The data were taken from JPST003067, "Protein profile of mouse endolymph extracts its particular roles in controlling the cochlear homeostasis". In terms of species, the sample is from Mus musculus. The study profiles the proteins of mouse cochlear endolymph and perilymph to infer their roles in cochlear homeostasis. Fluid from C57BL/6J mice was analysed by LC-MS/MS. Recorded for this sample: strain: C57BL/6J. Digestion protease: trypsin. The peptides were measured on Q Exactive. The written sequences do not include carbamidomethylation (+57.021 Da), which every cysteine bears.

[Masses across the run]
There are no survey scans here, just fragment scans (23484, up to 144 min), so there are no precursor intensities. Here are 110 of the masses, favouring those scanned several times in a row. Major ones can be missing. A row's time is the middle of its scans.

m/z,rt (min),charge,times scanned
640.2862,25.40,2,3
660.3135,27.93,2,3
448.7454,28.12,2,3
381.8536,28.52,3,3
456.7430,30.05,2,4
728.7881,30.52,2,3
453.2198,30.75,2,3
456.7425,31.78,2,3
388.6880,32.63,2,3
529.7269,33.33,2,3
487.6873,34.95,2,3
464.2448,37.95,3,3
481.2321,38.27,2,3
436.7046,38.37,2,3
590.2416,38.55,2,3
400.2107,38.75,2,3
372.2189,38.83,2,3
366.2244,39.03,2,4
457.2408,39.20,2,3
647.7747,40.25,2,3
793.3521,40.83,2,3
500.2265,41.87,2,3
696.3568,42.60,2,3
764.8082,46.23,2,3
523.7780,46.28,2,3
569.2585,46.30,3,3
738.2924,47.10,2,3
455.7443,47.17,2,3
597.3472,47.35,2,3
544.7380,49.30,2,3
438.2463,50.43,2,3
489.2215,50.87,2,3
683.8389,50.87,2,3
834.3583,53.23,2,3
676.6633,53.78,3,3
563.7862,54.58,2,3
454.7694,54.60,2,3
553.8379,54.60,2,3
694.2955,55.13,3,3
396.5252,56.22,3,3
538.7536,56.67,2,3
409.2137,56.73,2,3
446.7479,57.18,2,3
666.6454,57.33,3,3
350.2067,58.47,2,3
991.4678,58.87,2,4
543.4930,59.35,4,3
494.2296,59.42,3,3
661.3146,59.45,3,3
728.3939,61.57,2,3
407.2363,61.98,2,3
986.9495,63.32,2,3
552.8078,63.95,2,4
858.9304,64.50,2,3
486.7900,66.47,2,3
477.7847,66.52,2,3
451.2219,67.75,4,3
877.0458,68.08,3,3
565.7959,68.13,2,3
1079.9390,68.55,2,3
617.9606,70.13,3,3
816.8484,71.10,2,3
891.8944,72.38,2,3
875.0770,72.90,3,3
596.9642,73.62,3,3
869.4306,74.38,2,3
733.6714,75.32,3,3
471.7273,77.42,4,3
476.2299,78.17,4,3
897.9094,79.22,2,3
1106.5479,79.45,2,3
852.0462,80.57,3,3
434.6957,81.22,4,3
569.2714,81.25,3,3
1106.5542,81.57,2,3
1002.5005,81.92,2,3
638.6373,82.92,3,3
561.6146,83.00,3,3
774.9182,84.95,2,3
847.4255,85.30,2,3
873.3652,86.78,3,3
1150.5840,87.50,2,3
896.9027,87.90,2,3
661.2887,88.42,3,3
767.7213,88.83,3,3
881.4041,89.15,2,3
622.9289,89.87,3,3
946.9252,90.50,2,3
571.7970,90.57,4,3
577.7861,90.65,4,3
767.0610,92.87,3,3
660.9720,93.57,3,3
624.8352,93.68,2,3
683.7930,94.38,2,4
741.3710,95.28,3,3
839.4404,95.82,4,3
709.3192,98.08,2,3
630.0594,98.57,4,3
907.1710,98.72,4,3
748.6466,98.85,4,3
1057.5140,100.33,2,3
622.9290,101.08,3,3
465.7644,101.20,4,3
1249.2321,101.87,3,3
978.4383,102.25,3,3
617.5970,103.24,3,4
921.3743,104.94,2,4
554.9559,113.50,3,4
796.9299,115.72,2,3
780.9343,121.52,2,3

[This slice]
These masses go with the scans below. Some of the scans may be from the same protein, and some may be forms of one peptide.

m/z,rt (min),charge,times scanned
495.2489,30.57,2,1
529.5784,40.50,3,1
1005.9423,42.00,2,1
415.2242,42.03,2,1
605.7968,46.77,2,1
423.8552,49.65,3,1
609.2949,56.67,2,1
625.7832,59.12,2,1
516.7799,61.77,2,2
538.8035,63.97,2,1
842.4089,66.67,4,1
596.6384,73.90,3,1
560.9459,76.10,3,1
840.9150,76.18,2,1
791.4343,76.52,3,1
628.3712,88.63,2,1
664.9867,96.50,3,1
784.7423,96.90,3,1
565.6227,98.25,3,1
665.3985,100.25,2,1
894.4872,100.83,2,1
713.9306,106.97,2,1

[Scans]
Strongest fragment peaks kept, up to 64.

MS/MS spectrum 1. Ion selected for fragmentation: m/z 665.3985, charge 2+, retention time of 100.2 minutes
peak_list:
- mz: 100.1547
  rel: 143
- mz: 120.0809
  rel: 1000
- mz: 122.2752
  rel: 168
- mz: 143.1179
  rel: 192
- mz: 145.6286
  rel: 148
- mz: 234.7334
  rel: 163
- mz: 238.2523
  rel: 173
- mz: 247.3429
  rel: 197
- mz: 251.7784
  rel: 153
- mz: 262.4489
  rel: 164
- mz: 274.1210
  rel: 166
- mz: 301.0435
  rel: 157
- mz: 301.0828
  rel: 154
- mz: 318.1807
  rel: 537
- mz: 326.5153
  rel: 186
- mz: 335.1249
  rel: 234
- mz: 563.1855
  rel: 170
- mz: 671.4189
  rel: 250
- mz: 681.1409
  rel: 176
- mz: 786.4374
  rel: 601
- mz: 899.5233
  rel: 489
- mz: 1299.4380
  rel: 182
Possible sequences:
  GLFIIDAK[Formyl]GVLR [unlikely]
From: Peroxiredoxin-2 (Prdx2, Q61171), if the peptide is right
Marked peaks: {"120.0809": "imm(F)", "143.1179": "a2", "318.1807": "b3", "671.4189": "y6", "786.4374": "y7", "899.5233": "y8"}

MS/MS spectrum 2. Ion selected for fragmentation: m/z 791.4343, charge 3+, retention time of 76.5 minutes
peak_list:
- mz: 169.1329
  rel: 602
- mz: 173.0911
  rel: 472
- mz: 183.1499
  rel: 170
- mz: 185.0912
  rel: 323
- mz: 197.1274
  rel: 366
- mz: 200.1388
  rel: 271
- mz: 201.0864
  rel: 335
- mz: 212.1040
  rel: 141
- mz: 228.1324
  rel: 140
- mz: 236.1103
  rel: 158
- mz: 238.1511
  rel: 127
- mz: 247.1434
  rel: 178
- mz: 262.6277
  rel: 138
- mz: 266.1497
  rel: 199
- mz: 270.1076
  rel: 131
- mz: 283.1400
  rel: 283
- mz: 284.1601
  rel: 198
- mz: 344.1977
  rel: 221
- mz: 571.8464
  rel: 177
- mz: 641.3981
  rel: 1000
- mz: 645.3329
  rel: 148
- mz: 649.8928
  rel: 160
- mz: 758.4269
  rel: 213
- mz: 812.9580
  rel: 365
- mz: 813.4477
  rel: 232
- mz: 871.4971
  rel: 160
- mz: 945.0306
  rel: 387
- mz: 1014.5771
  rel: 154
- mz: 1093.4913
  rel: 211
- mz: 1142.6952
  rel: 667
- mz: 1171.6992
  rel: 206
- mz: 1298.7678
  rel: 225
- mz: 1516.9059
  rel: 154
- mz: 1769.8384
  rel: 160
Possible sequences:
  AESPVFVQTDK[Formyl]PIYKPGQIVK [possible]
From: Pregnancy zone protein (Pzp, Q61838), if the peptide is right
Marked peaks: {"169.1329": "int. PV-28", "173.0911": "a2", "185.0912": "int. SP", "197.1274": "int. PV", "200.1388": "int. VQ-28", "201.0864": "b2", "228.1324": "int. VQ", "247.1434": "int. VF", "266.1497": "int. SPV-18", "270.1076": "b3-18", "283.1400": "int. PGQ", "284.1601": "int. SPV", "344.1977": "int. PVF", "571.8464": "y10^2+", "641.3981": "y6", "649.8928": "y11^2+", "812.9580": "y14-18^2+", "813.4477": "y14-17^2+", "871.4971": "y15^2+", "945.0306": "y16^2+", "1142.6952": "y10", "1298.7678": "y11"}

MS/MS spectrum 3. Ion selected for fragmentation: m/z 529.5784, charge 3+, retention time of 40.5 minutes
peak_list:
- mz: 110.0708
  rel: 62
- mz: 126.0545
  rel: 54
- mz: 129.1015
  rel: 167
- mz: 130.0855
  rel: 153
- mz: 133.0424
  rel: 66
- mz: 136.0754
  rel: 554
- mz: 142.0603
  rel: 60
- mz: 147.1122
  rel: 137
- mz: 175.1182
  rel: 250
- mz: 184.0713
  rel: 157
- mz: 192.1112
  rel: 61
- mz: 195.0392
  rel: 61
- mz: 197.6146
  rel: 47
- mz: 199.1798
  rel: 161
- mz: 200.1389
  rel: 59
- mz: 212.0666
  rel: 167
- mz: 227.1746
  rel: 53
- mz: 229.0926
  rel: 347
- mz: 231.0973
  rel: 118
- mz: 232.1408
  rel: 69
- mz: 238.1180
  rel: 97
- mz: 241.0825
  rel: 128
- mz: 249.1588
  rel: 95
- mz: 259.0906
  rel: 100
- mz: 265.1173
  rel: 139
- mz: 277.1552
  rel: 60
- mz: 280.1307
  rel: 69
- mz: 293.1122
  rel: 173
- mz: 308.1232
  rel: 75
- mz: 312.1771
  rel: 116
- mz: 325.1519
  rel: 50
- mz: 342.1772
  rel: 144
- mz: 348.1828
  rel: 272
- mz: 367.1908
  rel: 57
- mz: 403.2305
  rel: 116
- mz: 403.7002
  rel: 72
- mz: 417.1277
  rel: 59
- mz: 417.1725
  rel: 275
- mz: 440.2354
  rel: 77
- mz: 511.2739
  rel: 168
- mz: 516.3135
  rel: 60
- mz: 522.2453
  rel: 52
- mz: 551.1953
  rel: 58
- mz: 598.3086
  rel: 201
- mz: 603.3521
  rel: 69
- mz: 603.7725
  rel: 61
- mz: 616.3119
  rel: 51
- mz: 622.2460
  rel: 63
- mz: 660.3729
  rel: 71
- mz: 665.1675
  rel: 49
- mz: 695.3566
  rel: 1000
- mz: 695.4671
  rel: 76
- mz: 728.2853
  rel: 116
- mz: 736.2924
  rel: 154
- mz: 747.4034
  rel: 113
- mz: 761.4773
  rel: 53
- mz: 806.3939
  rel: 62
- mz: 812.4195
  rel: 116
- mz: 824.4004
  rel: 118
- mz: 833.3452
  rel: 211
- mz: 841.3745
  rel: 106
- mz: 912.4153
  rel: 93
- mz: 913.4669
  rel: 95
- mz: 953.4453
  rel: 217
Possible sequences:
  NNLYEEEPSAQHR [confident]
From: Kallikrein 1-related peptidase b9 (Klk1b9, P15949)
Marked peaks: {"110.0708": "imm(H)", "136.0754": "imm(Y)", "175.1182": "y1", "212.0666": "b2-17", "229.0926": "b2", "231.0973": "int. EE-28", "241.0825": "int. EE-18", "249.1588": "int. LY-28", "259.0906": "int. EE", "265.1173": "int. YE-28", "277.1552": "int. LY", "293.1122": "int. YE", "312.1771": "y2", "325.1519": "b3-17", "342.1772": "b3", "348.1828": "y6^2+", "403.7002": "y7-18^2+", "440.2354": "y3", "511.2739": "y4", "551.1953": "int. YEEE", "598.3086": "y5", "695.3566": "y6", "806.3939": "y7-18", "824.4004": "y7", "953.4453": "y8"}

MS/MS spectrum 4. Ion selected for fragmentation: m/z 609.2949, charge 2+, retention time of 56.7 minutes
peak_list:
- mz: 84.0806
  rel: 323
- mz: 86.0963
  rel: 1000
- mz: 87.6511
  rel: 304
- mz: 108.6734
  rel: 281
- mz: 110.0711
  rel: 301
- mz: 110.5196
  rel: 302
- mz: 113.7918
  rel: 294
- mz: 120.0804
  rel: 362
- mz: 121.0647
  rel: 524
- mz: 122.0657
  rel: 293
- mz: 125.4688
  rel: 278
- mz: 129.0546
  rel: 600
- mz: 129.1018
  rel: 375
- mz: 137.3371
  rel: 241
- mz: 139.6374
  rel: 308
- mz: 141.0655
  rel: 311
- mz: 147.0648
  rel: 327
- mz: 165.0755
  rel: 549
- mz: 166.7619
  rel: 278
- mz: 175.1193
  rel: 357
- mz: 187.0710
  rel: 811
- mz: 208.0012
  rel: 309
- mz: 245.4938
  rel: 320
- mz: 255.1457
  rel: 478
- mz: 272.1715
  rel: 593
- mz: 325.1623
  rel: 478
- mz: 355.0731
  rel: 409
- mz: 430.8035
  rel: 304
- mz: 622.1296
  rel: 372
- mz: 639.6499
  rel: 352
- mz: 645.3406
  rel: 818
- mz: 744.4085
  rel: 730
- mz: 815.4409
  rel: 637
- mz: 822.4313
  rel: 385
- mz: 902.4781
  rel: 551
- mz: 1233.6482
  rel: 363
Possible sequences:
  GEESAVMLEPR [confident]
From: Carboxypeptidase Q (Cpq, Q9WVJ3)
Marked peaks: {"86.0963": "imm(L/I)", "175.1193": "y1", "187.0710": "b2", "255.1457": "y2-17", "272.1715": "y2", "645.3406": "y5", "744.4085": "y6", "815.4409": "y7", "902.4781": "y8"}

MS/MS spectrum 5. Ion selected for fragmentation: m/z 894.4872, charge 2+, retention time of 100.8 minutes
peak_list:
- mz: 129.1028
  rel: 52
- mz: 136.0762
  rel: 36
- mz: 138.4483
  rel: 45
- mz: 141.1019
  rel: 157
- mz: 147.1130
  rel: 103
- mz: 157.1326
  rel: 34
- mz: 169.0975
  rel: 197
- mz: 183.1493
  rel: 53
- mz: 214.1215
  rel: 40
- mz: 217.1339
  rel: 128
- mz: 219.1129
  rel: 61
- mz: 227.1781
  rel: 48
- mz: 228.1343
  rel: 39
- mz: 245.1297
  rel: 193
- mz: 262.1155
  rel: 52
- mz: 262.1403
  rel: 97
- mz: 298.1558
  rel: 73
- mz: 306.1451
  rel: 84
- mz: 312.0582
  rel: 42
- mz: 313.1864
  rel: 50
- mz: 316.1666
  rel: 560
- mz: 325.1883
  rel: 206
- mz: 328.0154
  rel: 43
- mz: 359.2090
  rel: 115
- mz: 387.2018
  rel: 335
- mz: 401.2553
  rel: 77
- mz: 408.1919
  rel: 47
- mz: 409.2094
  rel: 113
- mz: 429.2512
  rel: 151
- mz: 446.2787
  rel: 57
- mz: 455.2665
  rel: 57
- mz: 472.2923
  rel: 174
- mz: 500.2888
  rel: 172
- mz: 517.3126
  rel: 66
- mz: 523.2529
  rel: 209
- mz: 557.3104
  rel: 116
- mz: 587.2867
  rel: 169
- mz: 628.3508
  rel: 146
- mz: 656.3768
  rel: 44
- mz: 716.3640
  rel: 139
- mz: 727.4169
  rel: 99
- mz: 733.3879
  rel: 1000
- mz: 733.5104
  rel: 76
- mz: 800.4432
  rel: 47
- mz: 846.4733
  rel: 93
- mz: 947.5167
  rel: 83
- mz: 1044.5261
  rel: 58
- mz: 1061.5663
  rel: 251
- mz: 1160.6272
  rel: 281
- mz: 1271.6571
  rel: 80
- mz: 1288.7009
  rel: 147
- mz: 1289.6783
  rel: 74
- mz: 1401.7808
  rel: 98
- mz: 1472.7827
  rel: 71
Possible sequences:
  APFALQVNTLPLNFDK [confident]
From: Pregnancy zone protein (Pzp, Q61838)
Marked peaks: {"129.1028": "y1-18", "141.1019": "a2", "147.1130": "y1", "169.0975": "b2", "217.1339": "int. PF-28", "219.1129": "int. FA", "228.1343": "int. QV", "245.1297": "int. PF", "262.1403": "y2", "298.1558": "b3-18", "313.1864": "int. ALQ", "316.1666": "b3", "325.1883": "int. PLN", "359.2090": "a4", "387.2018": "b4", "409.2094": "y3", "429.2512": "int. PFAL", "472.2923": "a5", "500.2888": "b5", "523.2529": "y4", "557.3104": "int. PFALQ", "587.2867": "int. PLNFD", "628.3508": "b6", "656.3768": "int. PFALQV", "716.3640": "y6-17", "727.4169": "b7", "733.3879": "y6", "846.4733": "y7", "947.5167": "y8", "1061.5663": "y9", "1160.6272": "y10", "1271.6571": "y11-17", "1288.7009": "y11", "1401.7808": "y12"}

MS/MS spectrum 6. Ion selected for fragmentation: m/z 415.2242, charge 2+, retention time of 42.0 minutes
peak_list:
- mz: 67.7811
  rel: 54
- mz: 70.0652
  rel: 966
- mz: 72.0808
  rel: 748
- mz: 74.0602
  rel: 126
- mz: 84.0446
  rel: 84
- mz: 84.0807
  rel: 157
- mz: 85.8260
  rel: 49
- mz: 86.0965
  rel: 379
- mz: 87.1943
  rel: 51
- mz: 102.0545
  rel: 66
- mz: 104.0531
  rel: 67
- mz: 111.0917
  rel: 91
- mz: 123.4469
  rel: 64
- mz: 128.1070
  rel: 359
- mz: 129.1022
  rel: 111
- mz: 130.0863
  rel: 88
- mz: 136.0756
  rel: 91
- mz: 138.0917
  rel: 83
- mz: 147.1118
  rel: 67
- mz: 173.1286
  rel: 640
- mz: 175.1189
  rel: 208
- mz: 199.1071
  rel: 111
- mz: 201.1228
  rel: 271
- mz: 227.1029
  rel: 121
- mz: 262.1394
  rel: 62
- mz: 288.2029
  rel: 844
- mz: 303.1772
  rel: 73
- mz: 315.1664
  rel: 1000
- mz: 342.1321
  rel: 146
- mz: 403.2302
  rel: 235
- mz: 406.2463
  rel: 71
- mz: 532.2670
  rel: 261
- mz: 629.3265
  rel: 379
Possible sequences:
  SLPELDR [possible]
  VTPEDLR [unlikely]
More than one sequence is compatible with the scan.
Marked peaks for the first candidate: {"70.0652": "imm(P)", "84.0446": "imm(E-18)", "86.0965": "imm(L/I)", "102.0545": "imm(E)", "173.1286": "a2", "175.1189": "y1", "199.1071": "int. PE-28", "201.1228": "b2", "227.1029": "int. PE", "315.1664": "y5^2+", "403.2302": "y3", "532.2670": "y4", "629.3265": "y5"}

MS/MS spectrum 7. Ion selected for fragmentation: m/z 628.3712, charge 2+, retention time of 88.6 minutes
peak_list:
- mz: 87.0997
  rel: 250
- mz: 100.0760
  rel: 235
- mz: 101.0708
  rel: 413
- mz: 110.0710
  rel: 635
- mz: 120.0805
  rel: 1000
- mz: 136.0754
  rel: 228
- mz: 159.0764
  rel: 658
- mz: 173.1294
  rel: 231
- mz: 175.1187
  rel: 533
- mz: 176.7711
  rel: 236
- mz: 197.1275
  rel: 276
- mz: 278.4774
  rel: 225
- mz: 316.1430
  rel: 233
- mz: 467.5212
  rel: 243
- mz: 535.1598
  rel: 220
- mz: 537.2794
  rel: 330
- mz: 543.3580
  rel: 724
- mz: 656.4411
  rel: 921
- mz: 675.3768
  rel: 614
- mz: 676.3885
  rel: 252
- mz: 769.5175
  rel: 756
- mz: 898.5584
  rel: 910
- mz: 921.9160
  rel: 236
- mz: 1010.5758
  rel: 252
Possible sequences:
  TGAQELLK[Formyl]VLR [probable]
From: Gelsolin (Gsn, P13020)
Marked peaks: {"101.0708": "imm(Q)", "159.0764": "b2", "175.1187": "y1", "543.3580": "y4", "656.4411": "y5", "769.5175": "y6", "898.5584": "y7"}

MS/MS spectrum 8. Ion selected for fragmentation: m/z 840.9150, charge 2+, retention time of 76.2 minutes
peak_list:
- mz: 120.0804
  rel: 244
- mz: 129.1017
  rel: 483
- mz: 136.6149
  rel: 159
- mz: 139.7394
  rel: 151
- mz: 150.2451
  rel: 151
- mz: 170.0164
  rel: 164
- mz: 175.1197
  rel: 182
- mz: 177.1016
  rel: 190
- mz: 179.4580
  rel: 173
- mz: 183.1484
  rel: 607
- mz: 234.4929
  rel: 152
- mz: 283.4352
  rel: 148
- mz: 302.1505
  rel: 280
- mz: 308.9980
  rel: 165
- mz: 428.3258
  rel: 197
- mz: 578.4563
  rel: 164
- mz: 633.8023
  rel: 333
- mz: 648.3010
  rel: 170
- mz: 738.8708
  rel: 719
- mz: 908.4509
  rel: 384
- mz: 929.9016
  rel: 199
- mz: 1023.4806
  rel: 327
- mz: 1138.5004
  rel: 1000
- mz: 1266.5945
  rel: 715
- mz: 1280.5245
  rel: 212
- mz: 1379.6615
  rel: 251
Possible sequences:
  GFPIKDDFLEQSER [confident]
From: Alpha-2-antiplasmin (Serpinf2, Q61247)
Marked peaks: {"120.0804": "imm(F)", "175.1197": "y1", "177.1016": "a2", "302.1505": "b3", "633.8023": "y10^2+", "648.3010": "y5", "738.8708": "y12^2+", "908.4509": "y7", "1023.4806": "y8", "1138.5004": "y9", "1266.5945": "y10", "1379.6615": "y11"}

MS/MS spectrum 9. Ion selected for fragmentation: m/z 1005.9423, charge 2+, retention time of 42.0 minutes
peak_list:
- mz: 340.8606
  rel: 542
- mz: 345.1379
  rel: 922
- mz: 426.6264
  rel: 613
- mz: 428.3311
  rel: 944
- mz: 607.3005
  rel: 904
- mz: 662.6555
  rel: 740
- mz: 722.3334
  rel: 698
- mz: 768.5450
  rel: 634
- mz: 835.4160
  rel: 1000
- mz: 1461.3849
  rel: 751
Possible sequences:
  ESQESADQSDVIDSQASSK [possible]
From: Osteopontin (Spp1, P10923), if the peptide is right
Marked peaks: {"345.1379": "b3", "607.3005": "y6", "722.3334": "y7", "835.4160": "y8"}

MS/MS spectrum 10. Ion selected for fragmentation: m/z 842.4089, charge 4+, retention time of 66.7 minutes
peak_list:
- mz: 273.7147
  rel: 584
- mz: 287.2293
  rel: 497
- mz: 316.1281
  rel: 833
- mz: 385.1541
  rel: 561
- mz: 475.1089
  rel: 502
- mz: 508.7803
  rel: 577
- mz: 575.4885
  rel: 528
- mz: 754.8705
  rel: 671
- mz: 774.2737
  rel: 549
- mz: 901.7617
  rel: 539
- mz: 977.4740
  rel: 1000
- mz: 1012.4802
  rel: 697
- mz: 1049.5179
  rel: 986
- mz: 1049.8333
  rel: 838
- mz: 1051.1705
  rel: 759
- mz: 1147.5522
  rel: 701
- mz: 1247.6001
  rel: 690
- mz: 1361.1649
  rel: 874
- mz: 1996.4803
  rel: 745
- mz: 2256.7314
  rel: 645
Possible sequences: unassigned

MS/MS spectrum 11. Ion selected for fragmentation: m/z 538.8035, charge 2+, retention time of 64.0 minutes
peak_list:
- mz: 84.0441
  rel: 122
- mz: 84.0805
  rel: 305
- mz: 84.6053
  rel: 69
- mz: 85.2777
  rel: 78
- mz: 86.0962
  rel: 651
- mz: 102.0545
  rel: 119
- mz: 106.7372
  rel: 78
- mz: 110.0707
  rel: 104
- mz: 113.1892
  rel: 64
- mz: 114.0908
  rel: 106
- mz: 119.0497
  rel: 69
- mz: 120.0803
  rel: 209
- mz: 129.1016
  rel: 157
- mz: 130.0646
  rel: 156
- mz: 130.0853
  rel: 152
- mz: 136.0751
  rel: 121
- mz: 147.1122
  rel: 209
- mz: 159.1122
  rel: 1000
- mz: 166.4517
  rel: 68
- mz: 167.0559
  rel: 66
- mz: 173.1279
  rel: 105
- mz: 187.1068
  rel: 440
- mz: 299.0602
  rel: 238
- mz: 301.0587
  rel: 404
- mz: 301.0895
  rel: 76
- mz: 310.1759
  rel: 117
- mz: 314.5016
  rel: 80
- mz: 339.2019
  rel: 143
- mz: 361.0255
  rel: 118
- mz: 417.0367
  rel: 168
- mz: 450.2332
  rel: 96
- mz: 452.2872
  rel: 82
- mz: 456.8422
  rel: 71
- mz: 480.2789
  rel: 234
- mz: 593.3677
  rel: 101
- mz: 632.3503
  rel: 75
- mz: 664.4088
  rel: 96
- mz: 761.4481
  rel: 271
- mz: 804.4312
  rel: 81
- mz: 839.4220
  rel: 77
Possible sequences:
  SVEPALGIYK [confident]
From: Pregnancy zone protein (Pzp, Q61838)
Marked peaks: {"84.0441": "imm(E-18)", "84.0805": "imm(K-17)", "86.0962": "imm(L/I)", "102.0545": "imm(E)", "129.1016": "y1-18", "130.0853": "y1-17", "136.0751": "imm(Y)", "147.1122": "y1", "159.1122": "a2", "187.1068": "b2", "310.1759": "y2", "339.2019": "int. PALG", "452.2872": "int. PALGI", "480.2789": "y4", "593.3677": "y5", "664.4088": "y6", "761.4481": "y7"}

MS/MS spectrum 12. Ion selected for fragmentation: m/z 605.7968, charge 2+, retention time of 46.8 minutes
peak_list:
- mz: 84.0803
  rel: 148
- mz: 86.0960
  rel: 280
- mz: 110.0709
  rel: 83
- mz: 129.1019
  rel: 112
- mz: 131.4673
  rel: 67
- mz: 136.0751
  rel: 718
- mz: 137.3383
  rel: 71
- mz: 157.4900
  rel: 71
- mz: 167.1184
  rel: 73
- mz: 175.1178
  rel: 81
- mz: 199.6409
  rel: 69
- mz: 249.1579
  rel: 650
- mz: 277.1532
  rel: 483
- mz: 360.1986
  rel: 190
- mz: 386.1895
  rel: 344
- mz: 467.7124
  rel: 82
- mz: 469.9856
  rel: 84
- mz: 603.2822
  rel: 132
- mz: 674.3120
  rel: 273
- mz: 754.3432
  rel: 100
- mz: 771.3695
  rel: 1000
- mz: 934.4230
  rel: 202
Possible sequences:
  LYYPAQDQGR [confident]
From: Platelet-activating factor acetylhydrolase (Pla2g7, Q60963)
Marked peaks: {"86.0960": "imm(L/I)", "136.0751": "imm(Y)", "175.1178": "y1", "249.1579": "a2", "277.1532": "b2", "360.1986": "y3", "386.1895": "y7^2+", "603.2822": "y5", "674.3120": "y6", "754.3432": "y7-17", "771.3695": "y7", "934.4230": "y8"}

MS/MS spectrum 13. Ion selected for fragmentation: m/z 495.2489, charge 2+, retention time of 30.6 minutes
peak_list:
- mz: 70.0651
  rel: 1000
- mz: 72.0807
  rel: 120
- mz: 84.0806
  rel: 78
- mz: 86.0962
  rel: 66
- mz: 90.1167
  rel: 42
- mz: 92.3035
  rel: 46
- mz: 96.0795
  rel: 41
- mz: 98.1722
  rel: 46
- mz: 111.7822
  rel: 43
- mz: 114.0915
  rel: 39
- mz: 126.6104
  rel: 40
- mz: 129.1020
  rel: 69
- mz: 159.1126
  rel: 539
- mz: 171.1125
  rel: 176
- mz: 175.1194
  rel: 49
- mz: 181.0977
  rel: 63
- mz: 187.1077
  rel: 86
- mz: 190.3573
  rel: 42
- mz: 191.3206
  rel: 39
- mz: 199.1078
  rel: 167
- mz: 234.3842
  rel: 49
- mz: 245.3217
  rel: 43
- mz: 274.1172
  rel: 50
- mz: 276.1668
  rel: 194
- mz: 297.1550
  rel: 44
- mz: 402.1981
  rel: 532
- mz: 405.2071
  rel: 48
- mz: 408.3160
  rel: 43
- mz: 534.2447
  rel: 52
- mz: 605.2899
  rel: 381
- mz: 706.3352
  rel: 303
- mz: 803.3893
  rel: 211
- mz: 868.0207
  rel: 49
Possible sequences:
  SVPTAEETR [confident]
From: Alpha-2-antiplasmin (Serpinf2, Q61247)
Marked peaks: {"70.0651": "imm(P)", "72.0807": "imm(V)", "159.1126": "a2", "171.1125": "int. PT-28", "175.1194": "y1", "181.0977": "int. PT-18", "187.1077": "b2", "199.1078": "int. PT", "276.1668": "y2", "402.1981": "y7^2+", "405.2071": "y3", "534.2447": "y4", "605.2899": "y5", "706.3352": "y6", "803.3893": "y7"}

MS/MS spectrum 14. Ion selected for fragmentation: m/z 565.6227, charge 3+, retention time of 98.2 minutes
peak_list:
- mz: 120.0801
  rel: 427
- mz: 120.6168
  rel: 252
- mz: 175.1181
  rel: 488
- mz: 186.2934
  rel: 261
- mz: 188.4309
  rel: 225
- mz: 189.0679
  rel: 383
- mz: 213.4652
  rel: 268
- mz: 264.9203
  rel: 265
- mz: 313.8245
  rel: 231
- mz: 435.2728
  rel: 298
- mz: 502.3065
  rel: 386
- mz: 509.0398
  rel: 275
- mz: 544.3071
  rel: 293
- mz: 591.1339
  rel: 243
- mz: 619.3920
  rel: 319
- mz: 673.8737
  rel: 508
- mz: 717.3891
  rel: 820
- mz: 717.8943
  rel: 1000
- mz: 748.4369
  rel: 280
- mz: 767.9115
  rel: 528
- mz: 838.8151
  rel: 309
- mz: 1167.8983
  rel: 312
Possible sequences:
  CTSDLDRVEALIFR [confident]
From: Angiotensinogen (Agt, P11859)
Marked peaks: {"120.0801": "imm(F)", "175.1181": "y1", "435.2728": "y3", "502.3065": "y8^2+", "619.3920": "y5", "673.8737": "y11^2+", "717.3891": "y12^2+", "717.8943": "y12^2+ isotope", "748.4369": "y6", "767.9115": "y13^2+"}

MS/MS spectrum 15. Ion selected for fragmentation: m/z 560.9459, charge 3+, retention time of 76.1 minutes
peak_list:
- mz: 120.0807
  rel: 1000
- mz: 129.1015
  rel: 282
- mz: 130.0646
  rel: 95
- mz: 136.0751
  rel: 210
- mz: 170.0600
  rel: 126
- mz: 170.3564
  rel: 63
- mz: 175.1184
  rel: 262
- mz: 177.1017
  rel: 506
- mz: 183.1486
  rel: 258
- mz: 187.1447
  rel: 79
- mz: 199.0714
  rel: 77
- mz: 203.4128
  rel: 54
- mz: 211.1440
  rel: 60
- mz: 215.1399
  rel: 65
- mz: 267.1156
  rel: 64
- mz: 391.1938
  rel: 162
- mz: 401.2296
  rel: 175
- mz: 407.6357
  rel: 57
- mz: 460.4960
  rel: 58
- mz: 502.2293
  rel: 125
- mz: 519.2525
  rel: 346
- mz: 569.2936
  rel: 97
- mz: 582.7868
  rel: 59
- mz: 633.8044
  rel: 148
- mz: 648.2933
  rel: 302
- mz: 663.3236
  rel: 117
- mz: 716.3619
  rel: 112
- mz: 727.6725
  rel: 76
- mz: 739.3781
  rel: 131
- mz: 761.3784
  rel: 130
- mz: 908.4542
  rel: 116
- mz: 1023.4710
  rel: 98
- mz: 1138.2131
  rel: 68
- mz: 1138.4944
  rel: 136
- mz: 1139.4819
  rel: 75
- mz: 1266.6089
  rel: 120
The same neutral mass as scan 8, in a different charge state and at about the same time. Recurring here: scan 8's y1, y5, y7, y8, y9, y10 and y10^2+.
Possible sequences:
  GFPIKDDFLEQSER [confident]
From: Alpha-2-antiplasmin (Serpinf2, Q61247)
Marked peaks: {"120.0807": "imm(F)", "175.1184": "y1", "177.1017": "a2", "183.1486": "int. PI-28", "211.1440": "int. PI", "391.1938": "y3", "502.2293": "y4-17", "519.2525": "y4", "569.2936": "int. PIKDD", "633.8044": "y10^2+", "648.2933": "y5", "716.3619": "int. PIKDDF", "761.3784": "y6", "908.4542": "y7", "1023.4710": "y8", "1138.4944": "y9", "1266.6089": "y10"}

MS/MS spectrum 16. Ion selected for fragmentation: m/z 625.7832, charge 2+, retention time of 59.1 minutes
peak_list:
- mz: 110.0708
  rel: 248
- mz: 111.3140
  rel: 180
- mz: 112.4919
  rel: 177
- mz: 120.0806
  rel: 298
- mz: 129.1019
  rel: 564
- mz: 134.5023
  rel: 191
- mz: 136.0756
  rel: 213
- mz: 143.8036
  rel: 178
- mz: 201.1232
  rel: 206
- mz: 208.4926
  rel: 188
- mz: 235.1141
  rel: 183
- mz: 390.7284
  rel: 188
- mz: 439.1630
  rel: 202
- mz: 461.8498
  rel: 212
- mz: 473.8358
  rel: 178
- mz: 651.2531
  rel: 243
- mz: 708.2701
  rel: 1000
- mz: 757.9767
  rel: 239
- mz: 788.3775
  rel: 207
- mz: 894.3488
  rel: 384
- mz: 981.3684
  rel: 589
Possible sequences:
  GVISWGSGCGDR [probable]
From: Coagulation factor XII (F12, Q80YC5)
Marked peaks: {"129.1019": "a2", "201.1232": "int. IS", "439.1630": "y8-17^2+", "651.2531": "y6", "708.2701": "y7", "894.3488": "y8", "981.3684": "y9"}

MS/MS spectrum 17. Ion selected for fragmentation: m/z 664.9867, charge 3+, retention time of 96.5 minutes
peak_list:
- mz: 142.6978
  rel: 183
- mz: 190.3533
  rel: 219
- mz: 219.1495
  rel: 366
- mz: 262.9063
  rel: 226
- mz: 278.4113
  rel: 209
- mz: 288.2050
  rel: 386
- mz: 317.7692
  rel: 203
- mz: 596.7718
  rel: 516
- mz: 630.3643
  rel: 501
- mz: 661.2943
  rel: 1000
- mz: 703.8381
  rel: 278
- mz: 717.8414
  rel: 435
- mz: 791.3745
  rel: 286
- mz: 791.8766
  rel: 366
Possible sequences:
  RPQTVEGDHGDEIFFVF [likely]
From: Carboxylesterase 1C (Ces1c, P23953), if the peptide is right
Marked peaks: {"596.7718": "b11^2+", "661.2943": "b12^2+", "717.8414": "b13^2+", "791.3745": "b14^2+", "791.8766": "b14^2+ isotope"}

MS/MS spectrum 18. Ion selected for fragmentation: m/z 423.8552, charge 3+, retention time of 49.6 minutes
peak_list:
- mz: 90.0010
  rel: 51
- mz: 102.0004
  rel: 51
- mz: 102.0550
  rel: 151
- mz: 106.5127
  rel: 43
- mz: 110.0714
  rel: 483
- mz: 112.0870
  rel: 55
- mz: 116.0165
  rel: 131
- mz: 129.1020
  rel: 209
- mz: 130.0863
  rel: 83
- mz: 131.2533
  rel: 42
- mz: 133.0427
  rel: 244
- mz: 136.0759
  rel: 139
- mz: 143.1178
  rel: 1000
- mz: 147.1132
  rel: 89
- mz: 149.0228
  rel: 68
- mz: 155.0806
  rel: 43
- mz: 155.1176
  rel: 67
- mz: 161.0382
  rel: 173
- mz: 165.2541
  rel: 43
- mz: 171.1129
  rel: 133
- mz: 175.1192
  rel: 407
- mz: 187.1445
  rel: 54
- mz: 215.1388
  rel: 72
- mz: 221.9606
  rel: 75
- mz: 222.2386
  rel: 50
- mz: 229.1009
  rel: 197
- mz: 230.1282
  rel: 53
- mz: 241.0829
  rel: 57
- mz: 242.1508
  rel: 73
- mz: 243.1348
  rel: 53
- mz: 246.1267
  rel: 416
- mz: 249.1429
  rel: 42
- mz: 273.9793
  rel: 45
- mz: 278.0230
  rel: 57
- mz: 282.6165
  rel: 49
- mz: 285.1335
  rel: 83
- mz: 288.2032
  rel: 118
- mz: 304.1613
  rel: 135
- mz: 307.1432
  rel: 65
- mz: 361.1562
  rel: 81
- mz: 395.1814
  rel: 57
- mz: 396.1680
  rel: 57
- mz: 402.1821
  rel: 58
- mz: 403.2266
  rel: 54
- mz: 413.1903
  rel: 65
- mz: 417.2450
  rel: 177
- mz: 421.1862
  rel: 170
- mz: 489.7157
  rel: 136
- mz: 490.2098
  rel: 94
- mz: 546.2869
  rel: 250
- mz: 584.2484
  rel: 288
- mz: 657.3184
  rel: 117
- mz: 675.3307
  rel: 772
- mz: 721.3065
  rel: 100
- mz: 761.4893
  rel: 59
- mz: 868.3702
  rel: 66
Possible sequences:
  CIQFHYGGCK [confident]
From: Protein AMBP (Ambp, Q07456)
Marked peaks: {"110.0714": "imm(H)", "129.1020": "y1-18", "130.0863": "y1-17", "133.0427": "a1", "136.0759": "imm(Y)", "147.1132": "y1", "246.1267": "a2", "307.1432": "y2", "361.1562": "y6^2+", "402.1821": "b3", "413.1903": "int. QFH", "421.1862": "y4", "490.2098": "y8-17^2+", "584.2484": "y5", "721.3065": "y6", "868.3702": "y7"}

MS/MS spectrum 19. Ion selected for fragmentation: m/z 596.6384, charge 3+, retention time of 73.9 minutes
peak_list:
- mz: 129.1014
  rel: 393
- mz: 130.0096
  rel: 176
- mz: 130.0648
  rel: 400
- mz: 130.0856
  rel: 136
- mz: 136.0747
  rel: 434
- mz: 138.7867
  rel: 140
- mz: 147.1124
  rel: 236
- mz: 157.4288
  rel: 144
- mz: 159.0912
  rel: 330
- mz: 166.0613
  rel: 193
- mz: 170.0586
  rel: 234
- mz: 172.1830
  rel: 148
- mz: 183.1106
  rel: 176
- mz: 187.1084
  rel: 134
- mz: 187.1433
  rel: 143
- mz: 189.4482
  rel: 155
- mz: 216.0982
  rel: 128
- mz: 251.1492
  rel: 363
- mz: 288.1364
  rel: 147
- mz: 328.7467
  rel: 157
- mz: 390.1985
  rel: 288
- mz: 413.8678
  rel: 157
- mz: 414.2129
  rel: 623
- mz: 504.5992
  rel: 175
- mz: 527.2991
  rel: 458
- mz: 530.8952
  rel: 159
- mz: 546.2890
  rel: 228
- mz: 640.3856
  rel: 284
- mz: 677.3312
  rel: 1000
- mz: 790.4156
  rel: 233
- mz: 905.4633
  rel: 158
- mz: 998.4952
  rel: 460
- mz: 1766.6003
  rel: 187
Possible sequences:
  IHYLLNEDIMK[Formyl]NEK [probable]
From: Pregnancy zone protein (Pzp, Q61838)
Marked peaks: {"129.1014": "y1-18", "130.0856": "y1-17", "136.0747": "imm(Y)", "147.1124": "y1", "251.1492": "b2", "288.1364": "int. MK[Formyl]", "390.1985": "y3", "414.2129": "b3", "527.2991": "b4", "546.2890": "y4", "640.3856": "b5", "677.3312": "y5", "790.4156": "y6", "998.4952": "b8"}

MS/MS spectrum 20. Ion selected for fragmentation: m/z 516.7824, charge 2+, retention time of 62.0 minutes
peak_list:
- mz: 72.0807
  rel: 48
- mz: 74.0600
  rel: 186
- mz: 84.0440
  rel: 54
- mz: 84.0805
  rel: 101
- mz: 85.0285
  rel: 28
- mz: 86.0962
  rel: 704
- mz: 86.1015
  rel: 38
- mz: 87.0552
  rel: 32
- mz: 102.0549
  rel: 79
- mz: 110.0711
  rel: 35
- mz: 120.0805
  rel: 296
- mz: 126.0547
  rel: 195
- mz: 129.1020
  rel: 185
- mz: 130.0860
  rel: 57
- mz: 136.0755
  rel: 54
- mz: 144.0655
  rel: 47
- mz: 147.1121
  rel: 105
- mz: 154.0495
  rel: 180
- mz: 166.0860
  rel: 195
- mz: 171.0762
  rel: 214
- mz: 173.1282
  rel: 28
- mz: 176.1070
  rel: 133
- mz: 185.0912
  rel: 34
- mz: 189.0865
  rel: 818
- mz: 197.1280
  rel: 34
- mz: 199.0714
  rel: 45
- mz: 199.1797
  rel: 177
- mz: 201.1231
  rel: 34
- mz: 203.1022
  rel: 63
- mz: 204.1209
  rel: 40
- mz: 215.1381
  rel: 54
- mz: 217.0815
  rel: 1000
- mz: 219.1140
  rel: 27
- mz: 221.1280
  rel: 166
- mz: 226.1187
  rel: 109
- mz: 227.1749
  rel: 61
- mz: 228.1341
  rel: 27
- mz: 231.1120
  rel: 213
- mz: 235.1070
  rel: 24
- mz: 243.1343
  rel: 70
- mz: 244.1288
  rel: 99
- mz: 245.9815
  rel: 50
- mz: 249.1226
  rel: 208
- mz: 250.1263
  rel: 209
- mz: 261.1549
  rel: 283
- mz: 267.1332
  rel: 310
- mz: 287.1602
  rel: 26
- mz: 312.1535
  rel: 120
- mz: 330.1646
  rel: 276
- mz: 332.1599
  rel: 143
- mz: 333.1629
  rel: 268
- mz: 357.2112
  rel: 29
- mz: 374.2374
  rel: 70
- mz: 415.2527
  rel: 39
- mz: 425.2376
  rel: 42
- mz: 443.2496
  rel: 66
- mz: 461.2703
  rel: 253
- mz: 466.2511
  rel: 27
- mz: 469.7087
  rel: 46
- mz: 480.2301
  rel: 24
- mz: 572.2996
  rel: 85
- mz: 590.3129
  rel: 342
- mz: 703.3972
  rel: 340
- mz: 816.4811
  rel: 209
Possible sequences:
  SELLESLNK [confident]
From: Pregnancy zone protein (Pzp, Q61838)
Marked peaks: {"84.0440": "imm(E-18)", "84.0805": "imm(K-17)", "86.0962": "imm(L/I)", "87.0552": "imm(N)", "102.0549": "imm(E)", "129.1020": "y1-18", "130.0860": "y1-17", "147.1121": "y1", "173.1282": "int. SL-28", "189.0865": "a2", "199.0714": "b2-18", "199.1797": "int. LL-28", "201.1231": "int. SL", "215.1381": "int. EL-28", "217.0815": "b2", "227.1749": "int. LL", "228.1341": "int. LN", "243.1343": "int. EL", "244.1288": "y2-17", "261.1549": "y2", "312.1535": "b3-18", "330.1646": "b3", "357.2112": "y3-17", "374.2374": "y3", "415.2527": "a4", "425.2376": "b4-18", "443.2496": "b4", "461.2703": "y4", "590.3129": "y5", "703.3972": "y6", "816.4811": "y7"}

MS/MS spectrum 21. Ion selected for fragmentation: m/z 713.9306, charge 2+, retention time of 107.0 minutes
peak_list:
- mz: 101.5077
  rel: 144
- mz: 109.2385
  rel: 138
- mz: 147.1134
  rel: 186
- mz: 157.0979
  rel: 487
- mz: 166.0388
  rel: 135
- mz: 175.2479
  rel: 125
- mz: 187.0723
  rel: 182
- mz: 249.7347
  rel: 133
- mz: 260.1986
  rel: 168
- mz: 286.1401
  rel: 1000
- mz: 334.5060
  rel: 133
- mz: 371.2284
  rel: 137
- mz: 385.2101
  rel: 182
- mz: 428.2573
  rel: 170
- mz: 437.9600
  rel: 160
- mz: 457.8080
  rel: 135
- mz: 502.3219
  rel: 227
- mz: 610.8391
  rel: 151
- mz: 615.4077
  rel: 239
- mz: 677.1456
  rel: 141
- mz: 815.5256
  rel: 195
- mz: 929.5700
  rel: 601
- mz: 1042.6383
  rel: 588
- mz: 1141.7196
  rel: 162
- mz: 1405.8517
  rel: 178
Possible sequences:
  VGEVLNSILLELK [confident]
From: Angiotensinogen (Agt, P11859)
Marked peaks: {"147.1134": "y1", "157.0979": "b2", "187.0723": "int. GE", "260.1986": "y2", "286.1401": "b3", "371.2284": "y3-18", "385.2101": "b4", "502.3219": "y4", "615.4077": "y5", "815.5256": "y7", "929.5700": "y8", "1141.7196": "y10"}

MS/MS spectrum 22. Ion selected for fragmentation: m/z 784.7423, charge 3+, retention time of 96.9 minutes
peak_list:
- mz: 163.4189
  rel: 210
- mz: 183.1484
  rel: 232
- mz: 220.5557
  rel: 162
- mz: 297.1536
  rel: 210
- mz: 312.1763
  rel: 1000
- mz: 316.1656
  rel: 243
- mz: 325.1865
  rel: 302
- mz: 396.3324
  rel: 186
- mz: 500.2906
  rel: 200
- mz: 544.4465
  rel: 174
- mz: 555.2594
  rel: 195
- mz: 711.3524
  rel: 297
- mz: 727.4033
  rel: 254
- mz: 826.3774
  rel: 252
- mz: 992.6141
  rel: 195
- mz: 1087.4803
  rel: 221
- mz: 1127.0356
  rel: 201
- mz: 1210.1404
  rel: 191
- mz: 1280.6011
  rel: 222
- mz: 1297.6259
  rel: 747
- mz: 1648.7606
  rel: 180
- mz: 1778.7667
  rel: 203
Possible sequences:
  APFALQVNTLPLNFDK[Formyl]AGDHR [possible]
From: Pregnancy zone protein (Pzp, Q61838), if the peptide is right
Marked peaks: {"312.1763": "y2", "316.1656": "b3", "325.1865": "int. PLN", "500.2906": "b5", "555.2594": "y5", "711.3524": "y6", "727.4033": "b7", "826.3774": "y7", "1087.4803": "y9", "1280.6011": "y11-17", "1297.6259": "y11"}

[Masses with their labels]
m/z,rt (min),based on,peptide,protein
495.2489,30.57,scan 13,SVPTAEETR,Serpinf2
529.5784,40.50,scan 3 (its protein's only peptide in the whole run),NNLYEEEPSAQHR,Klk1b9 (rests on one peptide)
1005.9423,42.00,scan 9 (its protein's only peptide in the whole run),ESQESADQSDVIDSQASSK (uncertain),"Spp1, if the peptide is right (rests on one peptide)"
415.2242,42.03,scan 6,SLPELDR (only a guess),-
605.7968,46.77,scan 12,LYYPAQDQGR,Pla2g7
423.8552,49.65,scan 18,CIQFHYGGCK,Ambp
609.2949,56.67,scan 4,GEESAVMLEPR,Cpq
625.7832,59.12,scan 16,GVISWGSGCGDR,F12
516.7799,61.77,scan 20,SELLESLNK,Pzp
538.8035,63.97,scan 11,SVEPALGIYK,Pzp
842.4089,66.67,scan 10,unknown,-
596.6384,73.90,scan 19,IHYLLNEDIMK[Formyl]NEK,Pzp
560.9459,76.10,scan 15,GFPIKDDFLEQSER,Serpinf2
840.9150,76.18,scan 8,GFPIKDDFLEQSER,Serpinf2
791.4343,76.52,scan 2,AESPVFVQTDK[Formyl]PIYKPGQIVK (only a guess),"Pzp, if the peptide is right"
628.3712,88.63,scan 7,TGAQELLK[Formyl]VLR,Gsn
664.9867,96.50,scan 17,RPQTVEGDHGDEIFFVF (uncertain),"Ces1c, if the peptide is right"
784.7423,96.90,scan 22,APFALQVNTLPLNFDK[Formyl]AGDHR (only a guess),"Pzp, if the peptide is right"
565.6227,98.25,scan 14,CTSDLDRVEALIFR,Agt
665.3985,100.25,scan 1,GLFIIDAK[Formyl]GVLR (only a guess),"Prdx2, if the peptide is right"
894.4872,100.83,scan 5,APFALQVNTLPLNFDK,Pzp
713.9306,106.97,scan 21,VGEVLNSILLELK,Agt

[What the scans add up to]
- Scans 5, 11, 19 and 20: 4 peptides of Pregnancy zone protein (Pzp, Q61838). These scans cover residues 193-202, 477-490, 1176-1184 and 1358-1373 of its 1495 residues. Scans 2 and 22 may belong here too.
- Scans 8, 13 and 15: 2 peptides of Alpha-2-antiplasmin (Serpinf2, Q61247). These scans cover residues 72-80 and 171-184 of its 491 residues.
- Scans 14 and 21: 2 peptides of Angiotensinogen (Agt, P11859). These scans cover residues 340-353 and 412-424 of its 477 residues.